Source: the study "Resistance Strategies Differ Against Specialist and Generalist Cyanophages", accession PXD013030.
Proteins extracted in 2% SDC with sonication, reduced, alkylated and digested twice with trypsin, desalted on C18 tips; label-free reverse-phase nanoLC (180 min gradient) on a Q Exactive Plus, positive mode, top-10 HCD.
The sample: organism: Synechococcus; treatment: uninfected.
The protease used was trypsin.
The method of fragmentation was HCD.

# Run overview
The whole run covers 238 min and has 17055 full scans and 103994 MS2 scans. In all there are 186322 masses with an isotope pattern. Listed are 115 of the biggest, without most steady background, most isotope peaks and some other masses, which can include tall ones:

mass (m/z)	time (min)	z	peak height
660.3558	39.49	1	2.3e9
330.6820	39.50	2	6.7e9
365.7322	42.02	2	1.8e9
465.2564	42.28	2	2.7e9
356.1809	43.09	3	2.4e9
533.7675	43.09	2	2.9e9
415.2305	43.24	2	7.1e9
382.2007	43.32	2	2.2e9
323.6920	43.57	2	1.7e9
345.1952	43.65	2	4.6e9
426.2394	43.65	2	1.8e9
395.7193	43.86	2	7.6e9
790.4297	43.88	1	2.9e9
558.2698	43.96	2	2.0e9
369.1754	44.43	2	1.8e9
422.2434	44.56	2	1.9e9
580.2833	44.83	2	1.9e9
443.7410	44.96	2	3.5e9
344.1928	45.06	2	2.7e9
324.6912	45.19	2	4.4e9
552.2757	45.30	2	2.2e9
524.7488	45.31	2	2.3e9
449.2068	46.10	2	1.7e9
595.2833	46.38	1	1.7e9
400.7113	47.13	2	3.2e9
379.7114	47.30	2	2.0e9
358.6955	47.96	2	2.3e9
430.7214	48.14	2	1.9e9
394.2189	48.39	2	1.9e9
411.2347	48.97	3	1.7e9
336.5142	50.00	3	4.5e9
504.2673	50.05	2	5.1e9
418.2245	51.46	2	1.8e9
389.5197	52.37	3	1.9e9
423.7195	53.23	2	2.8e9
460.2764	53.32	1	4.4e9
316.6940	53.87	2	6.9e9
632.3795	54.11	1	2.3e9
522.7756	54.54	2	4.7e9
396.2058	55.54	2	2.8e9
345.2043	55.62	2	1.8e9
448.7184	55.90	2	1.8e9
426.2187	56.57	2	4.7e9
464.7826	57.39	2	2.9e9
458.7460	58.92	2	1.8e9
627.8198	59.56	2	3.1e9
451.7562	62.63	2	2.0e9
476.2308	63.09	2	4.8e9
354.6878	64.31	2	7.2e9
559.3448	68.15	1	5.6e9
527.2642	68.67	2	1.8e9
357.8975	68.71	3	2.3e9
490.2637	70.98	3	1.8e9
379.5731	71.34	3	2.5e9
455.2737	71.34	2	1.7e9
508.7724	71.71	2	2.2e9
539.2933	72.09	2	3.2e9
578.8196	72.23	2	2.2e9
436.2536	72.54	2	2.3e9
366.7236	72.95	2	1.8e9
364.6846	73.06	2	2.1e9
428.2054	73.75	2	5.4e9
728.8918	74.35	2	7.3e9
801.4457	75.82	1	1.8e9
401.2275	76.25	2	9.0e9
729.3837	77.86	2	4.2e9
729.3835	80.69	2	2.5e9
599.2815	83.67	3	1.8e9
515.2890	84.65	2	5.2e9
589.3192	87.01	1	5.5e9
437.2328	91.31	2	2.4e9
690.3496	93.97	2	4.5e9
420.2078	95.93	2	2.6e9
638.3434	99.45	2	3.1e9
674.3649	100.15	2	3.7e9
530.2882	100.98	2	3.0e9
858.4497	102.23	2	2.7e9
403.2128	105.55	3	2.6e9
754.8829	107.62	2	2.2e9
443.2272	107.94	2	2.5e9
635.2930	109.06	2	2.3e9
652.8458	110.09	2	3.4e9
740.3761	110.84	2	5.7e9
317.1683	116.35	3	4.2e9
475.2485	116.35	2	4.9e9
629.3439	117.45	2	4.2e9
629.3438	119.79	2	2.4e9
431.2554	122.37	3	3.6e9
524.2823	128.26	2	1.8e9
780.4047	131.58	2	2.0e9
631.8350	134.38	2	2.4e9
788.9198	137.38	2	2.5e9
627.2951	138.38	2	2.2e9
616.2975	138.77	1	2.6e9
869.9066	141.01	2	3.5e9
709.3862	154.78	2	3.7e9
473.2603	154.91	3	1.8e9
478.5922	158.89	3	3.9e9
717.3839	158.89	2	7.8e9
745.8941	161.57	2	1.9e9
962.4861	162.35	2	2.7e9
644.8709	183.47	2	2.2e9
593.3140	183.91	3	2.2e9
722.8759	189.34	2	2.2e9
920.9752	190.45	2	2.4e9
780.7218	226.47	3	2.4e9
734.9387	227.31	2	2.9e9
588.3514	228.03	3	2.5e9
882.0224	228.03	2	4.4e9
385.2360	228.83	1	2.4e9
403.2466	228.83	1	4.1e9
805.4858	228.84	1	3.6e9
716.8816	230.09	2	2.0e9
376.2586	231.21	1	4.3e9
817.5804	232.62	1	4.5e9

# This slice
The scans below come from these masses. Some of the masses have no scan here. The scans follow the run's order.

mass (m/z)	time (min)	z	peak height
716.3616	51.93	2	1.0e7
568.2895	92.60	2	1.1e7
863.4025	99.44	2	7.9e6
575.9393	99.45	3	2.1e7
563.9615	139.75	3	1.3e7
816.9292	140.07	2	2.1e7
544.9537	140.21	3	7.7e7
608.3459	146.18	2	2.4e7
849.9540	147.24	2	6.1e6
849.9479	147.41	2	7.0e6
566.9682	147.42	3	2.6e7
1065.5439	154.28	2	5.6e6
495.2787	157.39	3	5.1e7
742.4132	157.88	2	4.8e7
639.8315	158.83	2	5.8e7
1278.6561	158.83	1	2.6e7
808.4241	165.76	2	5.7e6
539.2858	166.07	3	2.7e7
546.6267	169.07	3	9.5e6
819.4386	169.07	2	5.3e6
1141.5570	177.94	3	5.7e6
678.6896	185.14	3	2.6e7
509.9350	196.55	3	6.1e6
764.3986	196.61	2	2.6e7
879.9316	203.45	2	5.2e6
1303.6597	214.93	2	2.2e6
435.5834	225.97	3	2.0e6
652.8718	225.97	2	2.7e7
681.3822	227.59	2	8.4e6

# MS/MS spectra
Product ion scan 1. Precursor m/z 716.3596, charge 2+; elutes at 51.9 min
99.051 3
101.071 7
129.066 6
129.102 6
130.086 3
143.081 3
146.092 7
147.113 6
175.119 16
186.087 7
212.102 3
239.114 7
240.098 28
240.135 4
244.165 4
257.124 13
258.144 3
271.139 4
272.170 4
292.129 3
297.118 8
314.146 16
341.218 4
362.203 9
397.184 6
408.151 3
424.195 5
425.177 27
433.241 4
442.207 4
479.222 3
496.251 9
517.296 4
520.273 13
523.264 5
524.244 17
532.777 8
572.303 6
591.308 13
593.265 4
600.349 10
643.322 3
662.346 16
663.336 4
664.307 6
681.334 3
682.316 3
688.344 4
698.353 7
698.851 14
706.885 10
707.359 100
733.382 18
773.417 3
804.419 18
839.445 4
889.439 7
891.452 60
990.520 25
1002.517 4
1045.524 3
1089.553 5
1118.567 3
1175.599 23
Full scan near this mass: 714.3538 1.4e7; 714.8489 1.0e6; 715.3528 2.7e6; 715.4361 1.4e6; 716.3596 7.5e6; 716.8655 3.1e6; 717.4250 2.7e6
Call: QQGQVSAAAASASQK (prob. 99%)
Matched peaks:
101.071,a1
129.102,y1-H2O
130.086,y1-NH3
143.081,internal AA
147.113,y1
186.087,internal QG
239.114,b2-H2O
240.098,b2-NH3
257.124,b2
258.144,y2-NH3
297.118,b3-NH3
314.146,b3
362.203,y3
424.195,b4-H2O
425.177,b4-NH3
433.241,y4
442.207,b4
520.273,y5
523.264,b5-H2O
524.244,b5-NH3
591.308,y6
643.322,y14-H2O^2+
662.346,y7
681.334,b7-H2O
682.316,b7-NH3
707.359,parent-H2O^2+
733.382,y8
804.419,y9
891.452,y10
990.520,y11
1175.599,y13

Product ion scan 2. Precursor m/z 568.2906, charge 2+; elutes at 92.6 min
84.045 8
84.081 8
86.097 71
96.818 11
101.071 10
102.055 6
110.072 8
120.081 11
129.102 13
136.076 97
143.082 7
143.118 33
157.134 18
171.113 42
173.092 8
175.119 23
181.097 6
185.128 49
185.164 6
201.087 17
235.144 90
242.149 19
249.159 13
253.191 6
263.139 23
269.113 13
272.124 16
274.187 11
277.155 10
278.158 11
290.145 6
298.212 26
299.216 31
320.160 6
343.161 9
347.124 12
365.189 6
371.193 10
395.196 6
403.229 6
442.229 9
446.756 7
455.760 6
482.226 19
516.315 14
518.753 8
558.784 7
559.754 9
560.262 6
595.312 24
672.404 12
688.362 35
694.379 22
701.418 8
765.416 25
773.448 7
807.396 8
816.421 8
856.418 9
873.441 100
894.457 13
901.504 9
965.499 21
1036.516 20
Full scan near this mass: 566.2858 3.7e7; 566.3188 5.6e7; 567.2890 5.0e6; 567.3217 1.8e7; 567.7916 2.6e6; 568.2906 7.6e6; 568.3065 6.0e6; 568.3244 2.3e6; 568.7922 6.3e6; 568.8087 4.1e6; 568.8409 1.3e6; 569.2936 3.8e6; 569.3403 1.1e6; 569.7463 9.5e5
Call: VYGQGDLEVR (prob. 99%)
Matched peaks:
84.045,Imm-E-H2O
86.097,Imm-L/I
101.071,Imm-Q
102.055,Imm-E
136.076,Imm-Y
175.119,y1
235.144,a2
263.139,b2
274.187,y2
320.160,b3
403.229,y3
516.315,y4
518.753,y9^2+
688.362,y6
816.421,y7
856.418,y8-NH3
873.441,y8
Further peaks fit a co-eluting peptide: VAAEAVLSM(ox)TK/2 at m/z 568.31, with b2 171.113, b3 242.149, b4 371.193, y3 395.196, b5 442.229, y4 482.226, y5 595.312, y6 694.379, y7 765.416, y8 894.457, y9 965.499

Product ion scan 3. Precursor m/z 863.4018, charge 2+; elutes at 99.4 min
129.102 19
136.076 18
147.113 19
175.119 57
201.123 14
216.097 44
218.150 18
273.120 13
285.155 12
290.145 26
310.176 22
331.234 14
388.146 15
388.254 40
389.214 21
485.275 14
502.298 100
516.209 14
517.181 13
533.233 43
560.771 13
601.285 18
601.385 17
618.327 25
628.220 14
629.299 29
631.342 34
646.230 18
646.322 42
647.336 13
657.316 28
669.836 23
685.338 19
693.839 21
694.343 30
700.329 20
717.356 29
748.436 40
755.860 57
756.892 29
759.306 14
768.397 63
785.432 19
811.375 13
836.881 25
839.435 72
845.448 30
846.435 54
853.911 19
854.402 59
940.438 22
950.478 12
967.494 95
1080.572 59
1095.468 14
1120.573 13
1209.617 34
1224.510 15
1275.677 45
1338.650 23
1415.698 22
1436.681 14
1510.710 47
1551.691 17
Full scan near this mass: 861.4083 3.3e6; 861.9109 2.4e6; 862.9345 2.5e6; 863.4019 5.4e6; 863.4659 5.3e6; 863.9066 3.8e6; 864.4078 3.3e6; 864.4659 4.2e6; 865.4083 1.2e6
Call: SQGDEEIQAHELVDR (prob. 99%)
Matched peaks:
175.119,y1
216.097,b2
273.120,b3
290.145,y2
388.146,b4
389.214,y3
485.275,y4-NH3
502.298,y4
628.220,b6-H2O
631.342,y5
646.230,b6
669.836,y11^2+
755.860,y13^2+
768.397,y6
811.375,y14-NH3^2+
839.435,y7
854.402,parent-H2O^2+
967.494,y8
1080.572,y9
1095.468,b10
1209.617,y10
1224.510,b11
1338.650,y11
1510.710,y13
1551.691,b14

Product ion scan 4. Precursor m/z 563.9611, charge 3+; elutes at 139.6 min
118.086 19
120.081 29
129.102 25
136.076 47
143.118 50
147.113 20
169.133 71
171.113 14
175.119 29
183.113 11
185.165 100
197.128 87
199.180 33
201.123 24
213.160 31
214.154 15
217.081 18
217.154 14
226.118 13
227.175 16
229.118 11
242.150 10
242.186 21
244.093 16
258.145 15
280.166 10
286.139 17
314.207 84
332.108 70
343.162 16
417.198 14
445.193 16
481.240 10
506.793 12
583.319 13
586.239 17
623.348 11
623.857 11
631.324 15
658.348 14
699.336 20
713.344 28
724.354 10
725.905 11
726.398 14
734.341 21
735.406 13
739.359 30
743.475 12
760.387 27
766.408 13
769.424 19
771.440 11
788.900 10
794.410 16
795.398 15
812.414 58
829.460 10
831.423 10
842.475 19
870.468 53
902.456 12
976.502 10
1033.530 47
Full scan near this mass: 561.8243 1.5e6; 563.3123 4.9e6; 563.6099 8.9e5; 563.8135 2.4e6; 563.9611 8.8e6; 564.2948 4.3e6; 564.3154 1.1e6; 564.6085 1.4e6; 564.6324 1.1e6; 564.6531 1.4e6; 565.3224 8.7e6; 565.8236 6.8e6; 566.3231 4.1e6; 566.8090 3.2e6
Call: LVTDDLYTSVH(cam)IEK (prob. 70%)
Matched peaks:
129.102,y1-H2O
136.076,Imm-Y
147.113,y1
185.165,a2
213.160,b2
258.145,y2-H2O
314.207,b3
332.108,internal TDD
445.193,internal TDDL
583.319,y4
631.324,y10^2+
739.359,y12^2+
769.424,y6
788.900,y13^2+
870.468,y7
1033.530,y8

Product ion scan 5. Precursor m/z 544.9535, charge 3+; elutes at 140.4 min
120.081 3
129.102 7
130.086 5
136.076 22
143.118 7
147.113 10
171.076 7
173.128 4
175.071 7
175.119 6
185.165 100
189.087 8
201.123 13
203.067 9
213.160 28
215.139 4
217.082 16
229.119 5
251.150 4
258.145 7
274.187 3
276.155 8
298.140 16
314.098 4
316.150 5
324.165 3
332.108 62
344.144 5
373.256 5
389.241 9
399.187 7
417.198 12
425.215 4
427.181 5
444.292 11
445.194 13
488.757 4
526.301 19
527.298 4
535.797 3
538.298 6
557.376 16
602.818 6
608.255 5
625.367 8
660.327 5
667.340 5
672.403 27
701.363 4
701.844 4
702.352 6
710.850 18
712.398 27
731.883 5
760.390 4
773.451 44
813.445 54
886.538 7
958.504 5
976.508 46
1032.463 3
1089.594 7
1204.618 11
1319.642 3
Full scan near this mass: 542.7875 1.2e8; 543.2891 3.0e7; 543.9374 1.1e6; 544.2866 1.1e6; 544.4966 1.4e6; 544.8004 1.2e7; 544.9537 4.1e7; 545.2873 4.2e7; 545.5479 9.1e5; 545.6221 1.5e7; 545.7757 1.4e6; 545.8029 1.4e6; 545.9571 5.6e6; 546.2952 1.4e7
Call: LVTDDLYTSVHIEK (prob. 99%)
Matched peaks:
129.102,y1-H2O
130.086,y1-NH3
136.076,Imm-Y
147.113,y1
171.076,internal TS-H2O
173.128,internal VT-CO
185.165,a2
189.087,internal TS
201.123,internal VT
213.160,b2
217.082,internal TD
229.119,internal DL
251.150,internal HI
258.145,y2-H2O
276.155,y2
298.140,internal VTD-H2O
314.098,internal TDD-H2O
316.150,internal VTD
324.165,internal SVH
332.108,internal TDD
344.144,internal DDL
389.241,y3
425.215,internal TSVH
445.194,internal TDDL
488.757,y8^2+
526.301,y4
602.818,y10^2+
625.367,y5
660.327,y11^2+
701.844,y12-H2O^2+
702.352,y12-H2O^2+ isotope
710.850,y12^2+
712.398,y6
760.390,y13^2+
813.445,y7
958.504,y8-H2O
976.508,y8
1089.594,y9
1204.618,y10
1319.642,y11

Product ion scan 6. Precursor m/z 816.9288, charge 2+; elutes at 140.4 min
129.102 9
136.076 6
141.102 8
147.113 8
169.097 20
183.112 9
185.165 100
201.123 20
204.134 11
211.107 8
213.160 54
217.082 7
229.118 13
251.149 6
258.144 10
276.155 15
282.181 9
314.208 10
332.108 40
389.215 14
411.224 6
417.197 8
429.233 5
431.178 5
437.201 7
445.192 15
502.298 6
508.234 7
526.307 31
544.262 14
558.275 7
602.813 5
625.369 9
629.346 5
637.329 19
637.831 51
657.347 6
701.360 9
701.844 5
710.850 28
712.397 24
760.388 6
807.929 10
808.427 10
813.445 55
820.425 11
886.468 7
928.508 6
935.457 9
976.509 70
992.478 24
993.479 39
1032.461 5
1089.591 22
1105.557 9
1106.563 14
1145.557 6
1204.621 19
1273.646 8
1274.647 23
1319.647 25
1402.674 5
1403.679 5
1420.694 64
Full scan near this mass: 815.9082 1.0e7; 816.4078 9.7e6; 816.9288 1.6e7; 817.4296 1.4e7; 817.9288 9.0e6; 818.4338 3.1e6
Same neutral mass as scan 5, in a different charge state and at about the same time. Recurring here: that scan's y7, y8, y9, y10, y10^2+, y11, y12^2+ and y13^2+.
Call: LVTDDLYTSVHIEK (prob. 99%)
Matched peaks:
129.102,y1-H2O
136.076,Imm-Y
147.113,y1
183.112,internal VT-H2O
185.165,a2
201.123,internal VT
213.160,b2
217.082,internal TD
229.118,internal DL
251.149,internal HI
258.144,y2-H2O
276.155,y2
314.208,b3
332.108,internal TDD
411.224,b4-H2O
429.233,b4
431.178,internal VTDD
445.192,internal TDDL
544.262,b5
602.813,y10^2+
625.369,y5
629.346,a6
657.347,b6
701.844,y12-H2O^2+
710.850,y12^2+
712.397,y6
760.388,y13^2+
807.929,parent-H2O^2+
808.427,parent-H2O^2+ isotope
813.445,y7
976.509,y8
1089.591,y9
1204.621,y10
1319.647,y11
1402.674,y12-H2O
1403.679,y12-NH3
1420.694,y12

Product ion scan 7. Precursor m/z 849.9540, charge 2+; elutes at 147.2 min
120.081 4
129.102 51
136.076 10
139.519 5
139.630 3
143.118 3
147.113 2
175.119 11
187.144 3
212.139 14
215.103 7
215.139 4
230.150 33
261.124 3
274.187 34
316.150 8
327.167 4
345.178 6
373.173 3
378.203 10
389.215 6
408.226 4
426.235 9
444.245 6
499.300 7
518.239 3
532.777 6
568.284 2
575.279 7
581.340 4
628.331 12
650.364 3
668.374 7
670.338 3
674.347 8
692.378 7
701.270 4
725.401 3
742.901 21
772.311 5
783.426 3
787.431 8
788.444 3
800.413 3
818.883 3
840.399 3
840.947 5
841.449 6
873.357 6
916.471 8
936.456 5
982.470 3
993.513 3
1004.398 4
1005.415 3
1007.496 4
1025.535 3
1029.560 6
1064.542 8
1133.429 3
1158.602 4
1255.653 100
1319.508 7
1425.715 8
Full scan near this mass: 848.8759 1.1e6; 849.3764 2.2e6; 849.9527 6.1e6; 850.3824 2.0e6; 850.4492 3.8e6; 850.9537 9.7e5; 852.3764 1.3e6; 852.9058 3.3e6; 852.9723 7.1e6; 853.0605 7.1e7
Call: VDTKPELEIVADDVR (prob. 90%)
Matched peaks:
175.119,y1
212.139,internal TK-H2O
215.103,b2
230.150,internal TK
274.187,y2
316.150,b3
327.167,internal DTK-H2O
345.178,internal DTK
389.215,y3
426.235,b4-H2O
444.245,b4
575.279,y5
628.331,y11^2+
670.338,b6
674.347,y6
692.378,y12^2+
742.901,y13^2+
783.426,b7
787.431,y7
800.413,y14^2+
840.947,parent-H2O^2+
841.449,parent-H2O^2+ isotope
916.471,y8
1029.560,y9
1158.602,y10
1255.653,y11
1425.715,b13

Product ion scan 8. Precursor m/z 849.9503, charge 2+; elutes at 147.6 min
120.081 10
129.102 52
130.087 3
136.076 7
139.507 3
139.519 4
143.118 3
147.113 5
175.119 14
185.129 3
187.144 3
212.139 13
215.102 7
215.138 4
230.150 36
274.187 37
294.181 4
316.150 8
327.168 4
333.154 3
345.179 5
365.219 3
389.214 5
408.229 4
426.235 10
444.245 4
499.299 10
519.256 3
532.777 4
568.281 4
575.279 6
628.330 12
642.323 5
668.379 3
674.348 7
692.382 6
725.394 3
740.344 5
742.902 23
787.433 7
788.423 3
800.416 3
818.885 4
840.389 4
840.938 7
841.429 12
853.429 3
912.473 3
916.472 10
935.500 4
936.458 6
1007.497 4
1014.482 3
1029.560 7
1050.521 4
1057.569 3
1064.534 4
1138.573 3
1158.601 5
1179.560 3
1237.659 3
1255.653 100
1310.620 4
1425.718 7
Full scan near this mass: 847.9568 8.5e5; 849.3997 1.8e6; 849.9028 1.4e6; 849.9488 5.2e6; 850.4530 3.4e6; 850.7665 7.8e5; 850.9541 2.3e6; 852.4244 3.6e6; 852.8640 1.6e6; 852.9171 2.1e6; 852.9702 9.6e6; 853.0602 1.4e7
The same precursor as scan 7 and at about the same time. Shared peaks include that scan's y8, y9, y10, y11, y11^2+, y12^2+, y13^2+ and y14^2+.
Call: VDTKPELEIVADDVR (prob. 99%)
Matched peaks:
175.119,y1
212.139,internal TK-H2O
215.102,b2
230.150,internal TK
274.187,y2
316.150,b3
327.168,internal DTK-H2O
345.179,internal DTK
389.214,y3
426.235,b4-H2O
444.245,b4
575.279,y5
628.330,y11^2+
674.348,y6
692.382,y12^2+
742.902,y13^2+
787.433,y7
800.416,y14^2+
840.938,parent-H2O^2+
841.429,parent-NH3^2+
912.473,b8
916.472,y8
1029.560,y9
1158.601,y10
1255.653,y11
1425.718,b13
Further peaks fit a co-eluting peptide: FANWEDGDRIEAFK/2 at m/z 849.40, with y1 147.113, y2 294.181, b3 333.154, y3 365.219, y8 935.500, y9 1050.521, y10 1179.560

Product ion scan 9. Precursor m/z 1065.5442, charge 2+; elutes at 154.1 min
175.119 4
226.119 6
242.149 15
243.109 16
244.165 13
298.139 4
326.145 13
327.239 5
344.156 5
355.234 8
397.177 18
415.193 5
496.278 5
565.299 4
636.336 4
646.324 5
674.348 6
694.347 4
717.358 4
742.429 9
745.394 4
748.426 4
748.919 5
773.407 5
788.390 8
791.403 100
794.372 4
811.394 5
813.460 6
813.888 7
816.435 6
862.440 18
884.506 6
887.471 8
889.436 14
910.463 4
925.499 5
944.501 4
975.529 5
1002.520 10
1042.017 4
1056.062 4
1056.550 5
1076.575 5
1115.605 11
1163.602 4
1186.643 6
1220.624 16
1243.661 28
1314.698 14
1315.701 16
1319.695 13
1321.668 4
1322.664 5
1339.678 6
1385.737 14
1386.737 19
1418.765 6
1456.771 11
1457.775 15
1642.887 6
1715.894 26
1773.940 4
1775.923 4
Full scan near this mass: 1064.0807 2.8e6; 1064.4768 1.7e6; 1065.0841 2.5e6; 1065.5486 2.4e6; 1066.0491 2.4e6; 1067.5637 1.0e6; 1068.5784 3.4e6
Call: NQTAPAEVVGSTLAPPLQEAH (prob. 99%)
Matched peaks:
242.149,internal LQ
243.109,b2
298.139,internal PAE
326.145,b3-H2O
344.156,b3
397.177,b4-H2O
415.193,b4
496.278,internal PAEVV
565.299,internal PPLQE
636.336,internal PPLQEA
694.347,y6
791.403,y7
794.372,b8-NH3
811.394,b8
862.440,y8
910.463,b9
944.501,y19^2+
975.529,y9
1076.575,y10
1163.602,y11
1220.624,y12
1319.695,y13
1321.668,b14-H2O
1322.664,b14-NH3
1339.678,b14
1418.765,y14
1715.894,y17

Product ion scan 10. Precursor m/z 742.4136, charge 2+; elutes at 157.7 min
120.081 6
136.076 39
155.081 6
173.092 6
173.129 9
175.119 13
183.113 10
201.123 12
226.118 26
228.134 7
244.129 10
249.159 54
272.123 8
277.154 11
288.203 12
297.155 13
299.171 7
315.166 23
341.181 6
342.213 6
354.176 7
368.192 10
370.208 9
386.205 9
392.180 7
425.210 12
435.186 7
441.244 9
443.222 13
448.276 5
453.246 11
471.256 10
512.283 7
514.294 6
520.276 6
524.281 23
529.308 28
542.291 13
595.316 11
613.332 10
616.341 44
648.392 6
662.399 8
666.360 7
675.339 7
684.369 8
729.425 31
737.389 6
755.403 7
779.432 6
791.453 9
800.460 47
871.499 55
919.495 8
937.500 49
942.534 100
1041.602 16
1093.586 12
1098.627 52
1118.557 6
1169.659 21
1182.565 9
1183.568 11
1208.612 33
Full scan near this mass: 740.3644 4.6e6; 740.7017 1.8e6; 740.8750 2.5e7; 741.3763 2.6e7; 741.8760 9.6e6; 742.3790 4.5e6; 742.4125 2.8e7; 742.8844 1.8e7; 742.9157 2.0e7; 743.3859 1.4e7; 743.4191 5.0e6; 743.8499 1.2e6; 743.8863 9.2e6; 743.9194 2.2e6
Call: ATAAAGVAAALSPLSGR (prob. 99%)
Matched peaks:
155.081,b2-H2O
173.092,b2
173.129,internal LS-CO
175.119,y1
183.113,internal LS-H2O
201.123,internal LS
226.118,b3-H2O
228.134,internal AGV
244.129,b3
297.155,b4-H2O
299.171,internal AAGV
315.166,b4
368.192,b5-H2O
386.205,b5
425.210,b6-H2O
443.222,b6
512.283,y5-NH3
514.294,a7
524.281,b7-H2O
529.308,y5
542.291,b7
595.316,b8-H2O
613.332,b8
616.341,y6
666.360,b9-H2O
684.369,b9
729.425,y7
737.389,b10-H2O
755.403,b10
800.460,y8
871.499,y9
937.500,b12-H2O
942.534,y10
1041.602,y11
1098.627,y12
1169.659,y13
Further peaks fit a co-eluting peptide: YIDGVGTMSLSITK/2 at m/z 742.89, with b2 277.154, b3 392.180, y4 448.276, y6 648.392, y7 779.432, y11 1093.586, y12 1208.612

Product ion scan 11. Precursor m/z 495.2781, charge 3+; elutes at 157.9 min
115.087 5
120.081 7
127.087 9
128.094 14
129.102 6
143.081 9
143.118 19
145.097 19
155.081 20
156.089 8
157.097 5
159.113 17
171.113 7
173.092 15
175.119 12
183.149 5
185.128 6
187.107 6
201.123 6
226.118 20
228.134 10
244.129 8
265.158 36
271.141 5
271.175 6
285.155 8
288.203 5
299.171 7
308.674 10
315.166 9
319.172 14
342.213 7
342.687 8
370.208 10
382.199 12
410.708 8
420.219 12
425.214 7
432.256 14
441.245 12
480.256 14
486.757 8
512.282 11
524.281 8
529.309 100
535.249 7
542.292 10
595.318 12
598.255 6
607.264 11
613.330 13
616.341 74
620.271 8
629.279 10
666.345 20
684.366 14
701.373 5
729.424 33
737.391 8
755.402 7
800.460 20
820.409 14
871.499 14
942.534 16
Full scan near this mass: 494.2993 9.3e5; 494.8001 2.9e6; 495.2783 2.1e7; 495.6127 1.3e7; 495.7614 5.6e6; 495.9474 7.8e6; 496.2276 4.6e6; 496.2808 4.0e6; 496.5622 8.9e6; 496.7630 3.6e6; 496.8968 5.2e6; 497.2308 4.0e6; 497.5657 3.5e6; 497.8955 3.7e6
Same neutral mass as scan 10, in a different charge state and at about the same time. Recurring here: scan 10's b10, y1, y5, y6, y7, y8, y9 and y10.
Call: ATAAAGVAAALSPLSGR (prob. 99%)
Matched peaks:
115.087,internal AA-CO
129.102,internal GV-CO
143.081,internal AA
143.118,internal VA-CO
145.097,a2
155.081,b2-H2O
157.097,internal GV
171.113,internal VA
173.092,b2
175.119,y1
185.128,internal AL
201.123,internal LS
226.118,b3-H2O
228.134,internal AGV
244.129,b3
265.158,y5^2+
271.141,internal AAAG
299.171,internal AAGV
308.674,y6^2+
315.166,b4
319.172,y3
425.214,b6-H2O
432.256,y4
512.282,y5-NH3
524.281,b7-H2O
529.309,y5
542.292,b7
595.318,b8-H2O
613.330,b8
616.341,y6
684.366,b9
729.424,y7
737.391,b10-H2O
755.402,b10
800.460,y8
871.499,y9
942.534,y10

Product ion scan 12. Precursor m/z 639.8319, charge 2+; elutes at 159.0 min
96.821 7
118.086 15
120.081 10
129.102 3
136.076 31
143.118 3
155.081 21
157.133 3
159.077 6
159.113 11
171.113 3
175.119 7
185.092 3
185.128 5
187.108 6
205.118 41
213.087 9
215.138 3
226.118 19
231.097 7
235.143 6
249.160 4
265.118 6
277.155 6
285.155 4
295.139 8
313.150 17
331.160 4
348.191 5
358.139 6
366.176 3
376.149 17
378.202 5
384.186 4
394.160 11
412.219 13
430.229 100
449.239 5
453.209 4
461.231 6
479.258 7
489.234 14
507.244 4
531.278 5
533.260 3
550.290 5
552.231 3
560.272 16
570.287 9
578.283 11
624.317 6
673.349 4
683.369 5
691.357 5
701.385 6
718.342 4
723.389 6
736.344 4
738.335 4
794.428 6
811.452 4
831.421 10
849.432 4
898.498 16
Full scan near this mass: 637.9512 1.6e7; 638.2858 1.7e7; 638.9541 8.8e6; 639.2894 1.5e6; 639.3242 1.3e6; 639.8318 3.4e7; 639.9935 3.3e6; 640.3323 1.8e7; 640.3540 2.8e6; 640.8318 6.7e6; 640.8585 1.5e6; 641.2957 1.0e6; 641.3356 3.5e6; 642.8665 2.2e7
Call: ETYLALGTPGASV (prob. 99%)
Matched peaks:
118.086,y1
136.076,Imm-Y
143.118,internal LG-CO
155.081,internal PG
157.133,internal LA-CO
159.077,internal GT
171.113,internal LG
185.128,internal LA
187.108,y2-H2O
205.118,y2
213.087,b2-H2O
226.118,internal PGA
231.097,b2
249.160,internal YL-CO
265.118,internal TY
277.155,internal YL
313.150,internal GTPG
348.191,internal YLA
376.149,b3-H2O
378.202,internal TYL
394.160,b3
412.219,y5-H2O
430.229,y5
449.239,internal TYLA
489.234,b4-H2O
507.244,b4
531.278,y6
550.290,a5
560.272,b5-H2O
570.287,y7-H2O
578.283,b5
673.349,b6-H2O
683.369,y8-H2O
691.357,b6
701.385,y8
831.421,b8-H2O
849.432,b8

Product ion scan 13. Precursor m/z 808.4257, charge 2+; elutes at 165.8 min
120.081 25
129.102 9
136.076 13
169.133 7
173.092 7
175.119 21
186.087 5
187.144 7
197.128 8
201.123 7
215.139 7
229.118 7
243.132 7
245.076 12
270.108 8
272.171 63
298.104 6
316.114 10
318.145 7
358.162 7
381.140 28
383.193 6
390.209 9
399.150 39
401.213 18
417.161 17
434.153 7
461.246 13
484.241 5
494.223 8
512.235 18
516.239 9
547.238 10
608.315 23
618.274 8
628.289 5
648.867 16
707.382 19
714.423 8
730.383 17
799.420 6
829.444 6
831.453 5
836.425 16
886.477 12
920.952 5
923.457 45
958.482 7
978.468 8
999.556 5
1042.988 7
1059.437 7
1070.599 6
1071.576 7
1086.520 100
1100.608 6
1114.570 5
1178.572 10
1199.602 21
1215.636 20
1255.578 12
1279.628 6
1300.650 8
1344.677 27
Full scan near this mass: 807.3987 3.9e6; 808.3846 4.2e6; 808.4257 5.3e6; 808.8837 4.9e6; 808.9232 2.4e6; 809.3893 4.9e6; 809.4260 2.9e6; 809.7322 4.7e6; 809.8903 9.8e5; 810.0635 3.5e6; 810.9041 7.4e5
Call: FGDVLIAIRDDEPR (prob. 90%)
Matched peaks:
120.081,Imm-F
175.119,y1
272.171,y2
401.213,y3
516.239,y4
608.315,b11^2+
648.867,y11^2+
799.420,parent-H2O^2+
1100.608,b10
1215.636,b11
1344.677,b12
Further peaks fit a co-eluting peptide: EDATIYSEVFATNR/2 at m/z 808.38, with b2 245.076, b3 316.114, y3 390.209, b4 417.161, y4 461.246, y6 707.382, y7 836.425, y8 923.457, y9 1086.520, y10 1199.602, y11 1300.650

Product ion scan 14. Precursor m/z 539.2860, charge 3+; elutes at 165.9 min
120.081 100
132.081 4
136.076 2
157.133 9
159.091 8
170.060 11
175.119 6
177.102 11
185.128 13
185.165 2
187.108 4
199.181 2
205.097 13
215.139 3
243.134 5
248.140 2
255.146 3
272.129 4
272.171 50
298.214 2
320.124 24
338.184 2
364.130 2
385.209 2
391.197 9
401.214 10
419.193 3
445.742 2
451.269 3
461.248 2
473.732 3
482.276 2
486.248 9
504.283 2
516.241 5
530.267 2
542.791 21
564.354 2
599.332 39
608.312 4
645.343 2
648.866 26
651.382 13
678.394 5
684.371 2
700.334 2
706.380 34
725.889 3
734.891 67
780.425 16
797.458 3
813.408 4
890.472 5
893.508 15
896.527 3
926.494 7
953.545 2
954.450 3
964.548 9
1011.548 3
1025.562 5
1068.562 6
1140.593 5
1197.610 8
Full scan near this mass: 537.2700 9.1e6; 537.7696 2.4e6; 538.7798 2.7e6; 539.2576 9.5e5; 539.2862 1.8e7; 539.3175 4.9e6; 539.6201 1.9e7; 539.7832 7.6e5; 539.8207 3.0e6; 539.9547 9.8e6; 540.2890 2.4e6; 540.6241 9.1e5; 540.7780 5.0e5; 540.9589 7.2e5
Same neutral mass as scan 13, in a different charge state and at about the same time. The peaks in common include scan 13's y1, y2, y3, y4 and y11^2+.
Call: FGDVLIAIRDDEPR (prob. 99%)
Matched peaks:
120.081,Imm-F
157.133,internal IA-CO
175.119,y1
177.102,a2
185.128,internal IA
205.097,b2
255.146,y2-NH3
272.171,y2
298.214,internal LIA
320.124,b3
385.209,internal GDVL
391.197,a4
401.214,y3
419.193,b4
486.248,y8^2+
516.241,y4
542.791,y9^2+
599.332,y10^2+
648.866,y11^2+
706.380,y12^2+
725.889,y13-H2O^2+
734.891,y13^2+

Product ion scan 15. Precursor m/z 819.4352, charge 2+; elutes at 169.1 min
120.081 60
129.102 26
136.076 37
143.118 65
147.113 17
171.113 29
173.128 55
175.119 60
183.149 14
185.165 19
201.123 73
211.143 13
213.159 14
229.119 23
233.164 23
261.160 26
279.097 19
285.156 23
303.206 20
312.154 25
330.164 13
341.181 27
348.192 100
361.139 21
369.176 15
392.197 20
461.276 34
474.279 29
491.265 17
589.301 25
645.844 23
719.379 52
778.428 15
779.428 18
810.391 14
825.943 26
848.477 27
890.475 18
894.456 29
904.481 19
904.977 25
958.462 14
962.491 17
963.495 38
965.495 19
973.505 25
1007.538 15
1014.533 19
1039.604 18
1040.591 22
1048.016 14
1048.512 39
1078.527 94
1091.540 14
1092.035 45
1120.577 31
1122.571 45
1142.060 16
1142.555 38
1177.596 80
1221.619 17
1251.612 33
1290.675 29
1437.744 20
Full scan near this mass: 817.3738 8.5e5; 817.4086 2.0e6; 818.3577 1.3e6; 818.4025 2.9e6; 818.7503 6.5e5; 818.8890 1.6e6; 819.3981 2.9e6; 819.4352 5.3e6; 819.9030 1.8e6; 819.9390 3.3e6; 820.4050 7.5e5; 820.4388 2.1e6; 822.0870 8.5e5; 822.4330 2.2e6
Call: SIFLVDDNFIGNKR (prob. 99%)
Matched peaks:
120.081,Imm-F
143.118,internal IG-CO
171.113,internal IG
173.128,a2
175.119,y1
185.165,internal LV-CO
201.123,b2
213.159,internal LV
233.164,internal IF-CO
261.160,internal IF
285.156,internal IGN
348.192,b3
461.276,b4
474.279,y4
589.301,y10^2+
645.844,y11^2+
719.379,y12^2+
848.477,y7
963.495,y8
1078.527,y9
1177.596,y10
1221.619,b11
1290.675,y11
1437.744,y12

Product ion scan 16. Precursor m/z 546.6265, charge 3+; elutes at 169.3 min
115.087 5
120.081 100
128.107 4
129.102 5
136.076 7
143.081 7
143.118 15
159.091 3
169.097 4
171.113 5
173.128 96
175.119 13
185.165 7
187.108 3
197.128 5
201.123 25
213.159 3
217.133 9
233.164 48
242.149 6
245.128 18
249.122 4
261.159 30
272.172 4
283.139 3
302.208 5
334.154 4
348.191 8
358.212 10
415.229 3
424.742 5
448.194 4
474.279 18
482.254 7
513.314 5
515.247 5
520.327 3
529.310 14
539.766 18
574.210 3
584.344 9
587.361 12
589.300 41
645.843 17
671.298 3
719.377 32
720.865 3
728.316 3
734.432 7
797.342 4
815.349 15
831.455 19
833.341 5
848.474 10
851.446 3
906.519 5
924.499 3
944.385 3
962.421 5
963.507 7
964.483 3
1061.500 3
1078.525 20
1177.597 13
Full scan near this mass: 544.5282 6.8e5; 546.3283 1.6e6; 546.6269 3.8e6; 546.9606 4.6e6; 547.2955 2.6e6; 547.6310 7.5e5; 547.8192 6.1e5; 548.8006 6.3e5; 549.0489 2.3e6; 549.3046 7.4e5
Same neutral mass as scan 15, in a different charge state and at about the same time. The peaks in common include that scan's y4, y7, y8, y9, y10, y10^2+, y11^2+ and y12^2+.
Call: SIFLVDDNFIGNKR (prob. 99%)
Matched peaks:
120.081,Imm-F
143.118,internal IG-CO
171.113,internal IG
173.128,a2
175.119,y1
185.165,internal LV-CO
201.123,b2
213.159,internal LV
233.164,internal IF-CO
261.159,internal IF
348.191,b3
424.742,y7^2+
474.279,y4
482.254,y8^2+
539.766,y9^2+
587.361,y5
589.300,y10^2+
645.843,y11^2+
719.377,y12^2+
734.432,y6
848.474,y7
963.507,y8
1061.500,y9-NH3
1078.525,y9
1177.597,y10

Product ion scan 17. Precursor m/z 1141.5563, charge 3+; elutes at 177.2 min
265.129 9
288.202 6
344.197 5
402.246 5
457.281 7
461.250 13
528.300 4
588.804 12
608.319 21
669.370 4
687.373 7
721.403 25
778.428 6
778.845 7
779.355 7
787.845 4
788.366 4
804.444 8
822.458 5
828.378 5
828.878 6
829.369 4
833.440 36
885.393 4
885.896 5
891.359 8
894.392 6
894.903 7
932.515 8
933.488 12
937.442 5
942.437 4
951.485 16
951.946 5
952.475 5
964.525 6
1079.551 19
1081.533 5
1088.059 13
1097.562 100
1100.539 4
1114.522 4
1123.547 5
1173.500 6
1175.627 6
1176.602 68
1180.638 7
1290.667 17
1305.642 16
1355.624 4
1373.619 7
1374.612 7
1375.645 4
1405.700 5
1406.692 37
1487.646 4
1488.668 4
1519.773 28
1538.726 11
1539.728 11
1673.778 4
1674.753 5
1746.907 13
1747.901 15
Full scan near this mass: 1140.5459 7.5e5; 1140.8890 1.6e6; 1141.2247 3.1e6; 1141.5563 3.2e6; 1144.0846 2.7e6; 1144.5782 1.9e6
Call: DSAIAGELDAYHMLAPMPISMTLGLGTSPFSVK via the M+2 peak (prob. 40%); LM(ox)APLMDWAADTYGERLTVGKLEVDGNPSTR (prob. 10%)
More than one sequence is compatible with the scan.
Matched peaks under the best match:
669.370,y13^2+
828.378,b16^2+
828.878,b16^2+ isotope
942.437,b18^2+
1374.612,b13
1747.901,y17-H2O

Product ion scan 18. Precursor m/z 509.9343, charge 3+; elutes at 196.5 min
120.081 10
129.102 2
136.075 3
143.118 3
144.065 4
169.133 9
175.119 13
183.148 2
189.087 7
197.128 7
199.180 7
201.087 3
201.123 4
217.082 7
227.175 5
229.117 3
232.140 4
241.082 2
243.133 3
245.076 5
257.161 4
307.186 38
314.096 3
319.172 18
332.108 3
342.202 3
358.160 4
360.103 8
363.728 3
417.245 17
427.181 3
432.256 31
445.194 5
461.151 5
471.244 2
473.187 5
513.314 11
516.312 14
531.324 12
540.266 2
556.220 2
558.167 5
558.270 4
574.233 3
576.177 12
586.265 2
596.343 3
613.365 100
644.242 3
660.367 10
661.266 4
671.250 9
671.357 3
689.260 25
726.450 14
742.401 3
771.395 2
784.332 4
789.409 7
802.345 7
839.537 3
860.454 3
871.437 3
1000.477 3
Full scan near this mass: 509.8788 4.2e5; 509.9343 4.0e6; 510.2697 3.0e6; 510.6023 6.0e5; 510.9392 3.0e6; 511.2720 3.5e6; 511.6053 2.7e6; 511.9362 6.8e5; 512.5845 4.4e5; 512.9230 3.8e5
Call: DTDEDLILPVLER (prob. 99%)
Matched peaks:
169.133,internal PV-CO
175.119,y1
189.087,a2
197.128,internal PV
199.180,internal LI-CO
201.123,internal DL-CO
217.082,b2
227.175,internal LI
229.117,internal DL
243.133,internal LE
245.076,internal DE
307.186,y5^2+
314.096,b3-H2O
332.108,b3
342.202,internal DLI
358.160,internal EDL
360.103,internal DED
363.728,y6^2+
417.245,y3
461.151,b4
471.244,internal EDLI
473.187,internal DEDL
516.312,y4
558.167,b5-H2O
576.177,b5
596.343,y5-NH3
613.365,y5
661.266,a6
671.250,b6-H2O
689.260,b6
726.450,y6
784.332,b7-H2O
802.345,b7
839.537,y7

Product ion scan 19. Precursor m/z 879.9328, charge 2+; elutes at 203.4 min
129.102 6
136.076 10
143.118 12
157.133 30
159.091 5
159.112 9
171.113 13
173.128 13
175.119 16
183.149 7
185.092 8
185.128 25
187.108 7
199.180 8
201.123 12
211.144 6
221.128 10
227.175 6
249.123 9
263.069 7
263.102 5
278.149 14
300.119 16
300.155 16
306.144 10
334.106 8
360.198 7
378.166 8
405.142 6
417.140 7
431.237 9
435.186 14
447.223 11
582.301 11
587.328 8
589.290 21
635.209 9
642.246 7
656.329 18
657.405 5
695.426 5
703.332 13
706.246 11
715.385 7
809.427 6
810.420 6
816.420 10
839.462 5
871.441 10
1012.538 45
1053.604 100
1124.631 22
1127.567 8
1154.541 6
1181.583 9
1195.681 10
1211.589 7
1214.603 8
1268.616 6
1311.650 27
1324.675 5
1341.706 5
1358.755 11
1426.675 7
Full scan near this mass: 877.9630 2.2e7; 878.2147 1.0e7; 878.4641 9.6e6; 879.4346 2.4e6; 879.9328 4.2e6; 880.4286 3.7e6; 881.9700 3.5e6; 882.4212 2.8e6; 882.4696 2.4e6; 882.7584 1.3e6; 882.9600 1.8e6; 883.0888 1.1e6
Call: DWDM(ox)AAPEAVLLAAGGR (prob. 90%)
Matched peaks:
159.091,Imm-W
175.119,y1
300.155,internal EAV
334.106,internal DM(ox)A
360.198,y4
405.142,internal DM(ox)AA
417.140,b3
431.237,y5
635.209,b5
657.405,y7
706.246,b6
1053.604,y11
1124.631,y12
1195.681,y13

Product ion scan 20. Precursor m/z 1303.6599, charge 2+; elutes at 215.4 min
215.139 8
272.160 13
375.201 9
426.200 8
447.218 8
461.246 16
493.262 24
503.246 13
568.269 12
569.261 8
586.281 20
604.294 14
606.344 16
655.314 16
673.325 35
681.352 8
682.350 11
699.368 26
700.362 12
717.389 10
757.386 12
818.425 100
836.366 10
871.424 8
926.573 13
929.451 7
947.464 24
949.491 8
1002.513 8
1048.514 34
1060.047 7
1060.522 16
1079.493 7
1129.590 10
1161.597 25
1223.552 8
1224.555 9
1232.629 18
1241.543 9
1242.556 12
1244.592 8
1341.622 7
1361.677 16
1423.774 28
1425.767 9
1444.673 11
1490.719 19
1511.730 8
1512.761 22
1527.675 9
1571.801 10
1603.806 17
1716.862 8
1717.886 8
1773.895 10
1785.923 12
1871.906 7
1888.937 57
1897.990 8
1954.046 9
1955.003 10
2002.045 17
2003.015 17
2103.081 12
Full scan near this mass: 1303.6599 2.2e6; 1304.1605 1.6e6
Call: SSTNLTIN(deam)GLLEEALTEPDIGTTSK via the M+1 peak (prob. 90%)
Matched peaks:
215.139,internal LT
272.160,internal IGT
493.262,y5
503.246,b5
586.281,b6-H2O
604.294,b6
606.344,y6
681.352,y13^2+
699.368,b7-H2O
818.425,y8
871.424,b9-H2O
929.451,y9-H2O
947.464,y9
1002.513,b10
1048.514,y10
1161.597,y11
1232.629,y12
1361.677,y13
1490.719,y14
1603.806,y15
1773.895,y17
1871.906,y18-NH3
1888.937,y18
2002.045,y19
2103.081,y20

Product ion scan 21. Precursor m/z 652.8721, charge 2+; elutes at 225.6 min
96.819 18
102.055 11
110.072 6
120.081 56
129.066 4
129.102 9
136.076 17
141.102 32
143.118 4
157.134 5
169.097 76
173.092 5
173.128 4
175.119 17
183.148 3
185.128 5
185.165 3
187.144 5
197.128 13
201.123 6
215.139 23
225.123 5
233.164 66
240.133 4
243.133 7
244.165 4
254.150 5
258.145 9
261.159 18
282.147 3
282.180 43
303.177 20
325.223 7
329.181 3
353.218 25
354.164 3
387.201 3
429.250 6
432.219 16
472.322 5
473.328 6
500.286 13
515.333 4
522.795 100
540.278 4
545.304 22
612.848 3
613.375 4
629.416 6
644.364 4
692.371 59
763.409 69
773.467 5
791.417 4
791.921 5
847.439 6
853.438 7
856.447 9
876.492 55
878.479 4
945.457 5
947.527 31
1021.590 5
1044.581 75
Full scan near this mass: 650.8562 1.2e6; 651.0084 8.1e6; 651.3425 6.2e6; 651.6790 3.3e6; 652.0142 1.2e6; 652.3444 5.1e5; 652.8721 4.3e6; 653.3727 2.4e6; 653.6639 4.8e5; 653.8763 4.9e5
Call: FLPALAFIEGAR (prob. 99%)
Matched peaks:
102.055,Imm-E
120.081,Imm-F
129.066,internal GA
141.102,internal PA-CO
157.134,internal AL-CO
169.097,internal PA
175.119,y1
185.128,internal AL
215.139,internal IE-CO
225.123,internal IE-H2O
233.164,a2
243.133,internal IE
261.159,b2
282.180,internal LPA
303.177,y3
353.218,internal PALA
429.250,b4
432.219,y4
500.286,internal PALAF
522.795,y10^2+
545.304,y5
613.375,b6
644.364,parent-NH3^2+
692.371,y6
763.409,y7
876.492,y8
947.527,y9
1044.581,y10

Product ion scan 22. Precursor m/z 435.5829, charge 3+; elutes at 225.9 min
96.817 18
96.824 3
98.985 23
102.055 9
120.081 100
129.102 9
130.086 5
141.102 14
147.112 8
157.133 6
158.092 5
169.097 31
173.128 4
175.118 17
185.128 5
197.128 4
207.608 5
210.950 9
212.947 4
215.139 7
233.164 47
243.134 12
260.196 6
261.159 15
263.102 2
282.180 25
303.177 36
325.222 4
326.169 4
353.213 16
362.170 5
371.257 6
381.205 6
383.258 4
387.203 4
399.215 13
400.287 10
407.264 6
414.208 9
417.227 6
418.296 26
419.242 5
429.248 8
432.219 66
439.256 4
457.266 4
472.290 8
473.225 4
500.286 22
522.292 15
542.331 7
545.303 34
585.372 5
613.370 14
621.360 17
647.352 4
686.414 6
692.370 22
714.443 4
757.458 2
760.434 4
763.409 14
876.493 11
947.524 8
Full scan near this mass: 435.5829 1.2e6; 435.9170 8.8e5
The same neutral mass as scan 21, at another charge and at about the same time. Shared peaks include that scan's y1, y3, y4, y5, y6, y7, y8 and y9.
Call: FLPALAFIEGAR (prob. 99%)
Matched peaks:
102.055,Imm-E
120.081,Imm-F
141.102,internal PA-CO
157.133,internal AL-CO
158.092,y1-NH3
169.097,internal PA
175.118,y1
185.128,internal AL
207.608,y4-H2O^2+
215.139,internal IE-CO
233.164,a2
243.134,internal IE
261.159,b2
282.180,internal LPA
303.177,y3
414.208,y4-H2O
429.248,b4
432.219,y4
500.286,internal PALAF
542.331,b5
545.303,y5
585.372,a6
613.370,b6
692.370,y6
760.434,b7
763.409,y7
876.493,y8
947.524,y9

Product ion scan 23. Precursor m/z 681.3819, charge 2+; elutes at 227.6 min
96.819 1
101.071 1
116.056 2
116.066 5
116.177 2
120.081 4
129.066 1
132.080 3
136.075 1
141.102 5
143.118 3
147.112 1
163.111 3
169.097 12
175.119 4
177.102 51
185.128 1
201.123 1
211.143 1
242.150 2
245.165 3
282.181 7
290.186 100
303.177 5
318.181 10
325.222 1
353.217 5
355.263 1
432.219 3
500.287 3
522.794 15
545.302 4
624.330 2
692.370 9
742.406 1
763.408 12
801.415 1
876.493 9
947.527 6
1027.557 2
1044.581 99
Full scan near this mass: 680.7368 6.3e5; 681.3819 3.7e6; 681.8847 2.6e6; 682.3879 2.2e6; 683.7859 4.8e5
Against scan 21, this peptide measures about 57.02 Da heavier. The peaks in common include that scan's y4, y5, y6, y7, y8, y9, y10 and y10^2+. Moved by the same mass: scan 21's b2 to 318.181.
Call: (cam)-FLPALAFIEGAR (prob. 70%)
Matched peaks:
101.071,internal GA-CO
120.081,Imm-F
129.066,internal GA
141.102,internal PA-CO
169.097,internal PA
175.119,y1
177.102,a1
185.128,internal AL
211.143,internal LP
282.181,internal LPA
290.186,a2
303.177,y3
318.181,b2
353.217,internal PALA
432.219,y4
500.287,internal PALAF
522.794,y10^2+
545.302,y5
692.370,y6
763.408,y7
876.493,y8
947.527,y9
1027.557,y10-NH3
1044.581,y10

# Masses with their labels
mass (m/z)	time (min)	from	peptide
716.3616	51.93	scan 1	QQGQVSAAAASASQK
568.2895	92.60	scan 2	VYGQGDLEVR
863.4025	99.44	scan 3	SQGDEEIQAHELVDR
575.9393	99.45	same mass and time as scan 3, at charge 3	SQGDEEIQAHELVDR
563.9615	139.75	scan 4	LVTDDLYTSVH(cam)IEK (uncertain)
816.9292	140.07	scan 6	LVTDDLYTSVHIEK
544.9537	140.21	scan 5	LVTDDLYTSVHIEK
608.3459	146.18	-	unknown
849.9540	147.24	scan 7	VDTKPELEIVADDVR
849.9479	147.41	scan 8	VDTKPELEIVADDVR
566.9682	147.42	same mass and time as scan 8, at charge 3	VDTKPELEIVADDVR
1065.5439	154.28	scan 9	NQTAPAEVVGSTLAPPLQEAH
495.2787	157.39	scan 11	ATAAAGVAAALSPLSGR
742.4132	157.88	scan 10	ATAAAGVAAALSPLSGR
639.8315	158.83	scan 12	ETYLALGTPGASV
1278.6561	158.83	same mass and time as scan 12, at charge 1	ETYLALGTPGASV
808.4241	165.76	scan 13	FGDVLIAIRDDEPR
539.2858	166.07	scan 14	FGDVLIAIRDDEPR
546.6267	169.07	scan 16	SIFLVDDNFIGNKR
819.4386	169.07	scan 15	SIFLVDDNFIGNKR
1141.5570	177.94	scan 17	DSAIAGELDAYHMLAPMPISMTLGLGTSPFSVK via the M+2 peak (only a guess)
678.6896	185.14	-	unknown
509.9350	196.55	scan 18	DTDEDLILPVLER
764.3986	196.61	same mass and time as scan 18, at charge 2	DTDEDLILPVLER
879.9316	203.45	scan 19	DWDM(ox)AAPEAVLLAAGGR
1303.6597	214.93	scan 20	SSTNLTIN(deam)GLLEEALTEPDIGTTSK via the M+1 peak
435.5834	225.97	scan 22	FLPALAFIEGAR
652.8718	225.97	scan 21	FLPALAFIEGAR
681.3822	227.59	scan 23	(cam)-FLPALAFIEGAR (uncertain)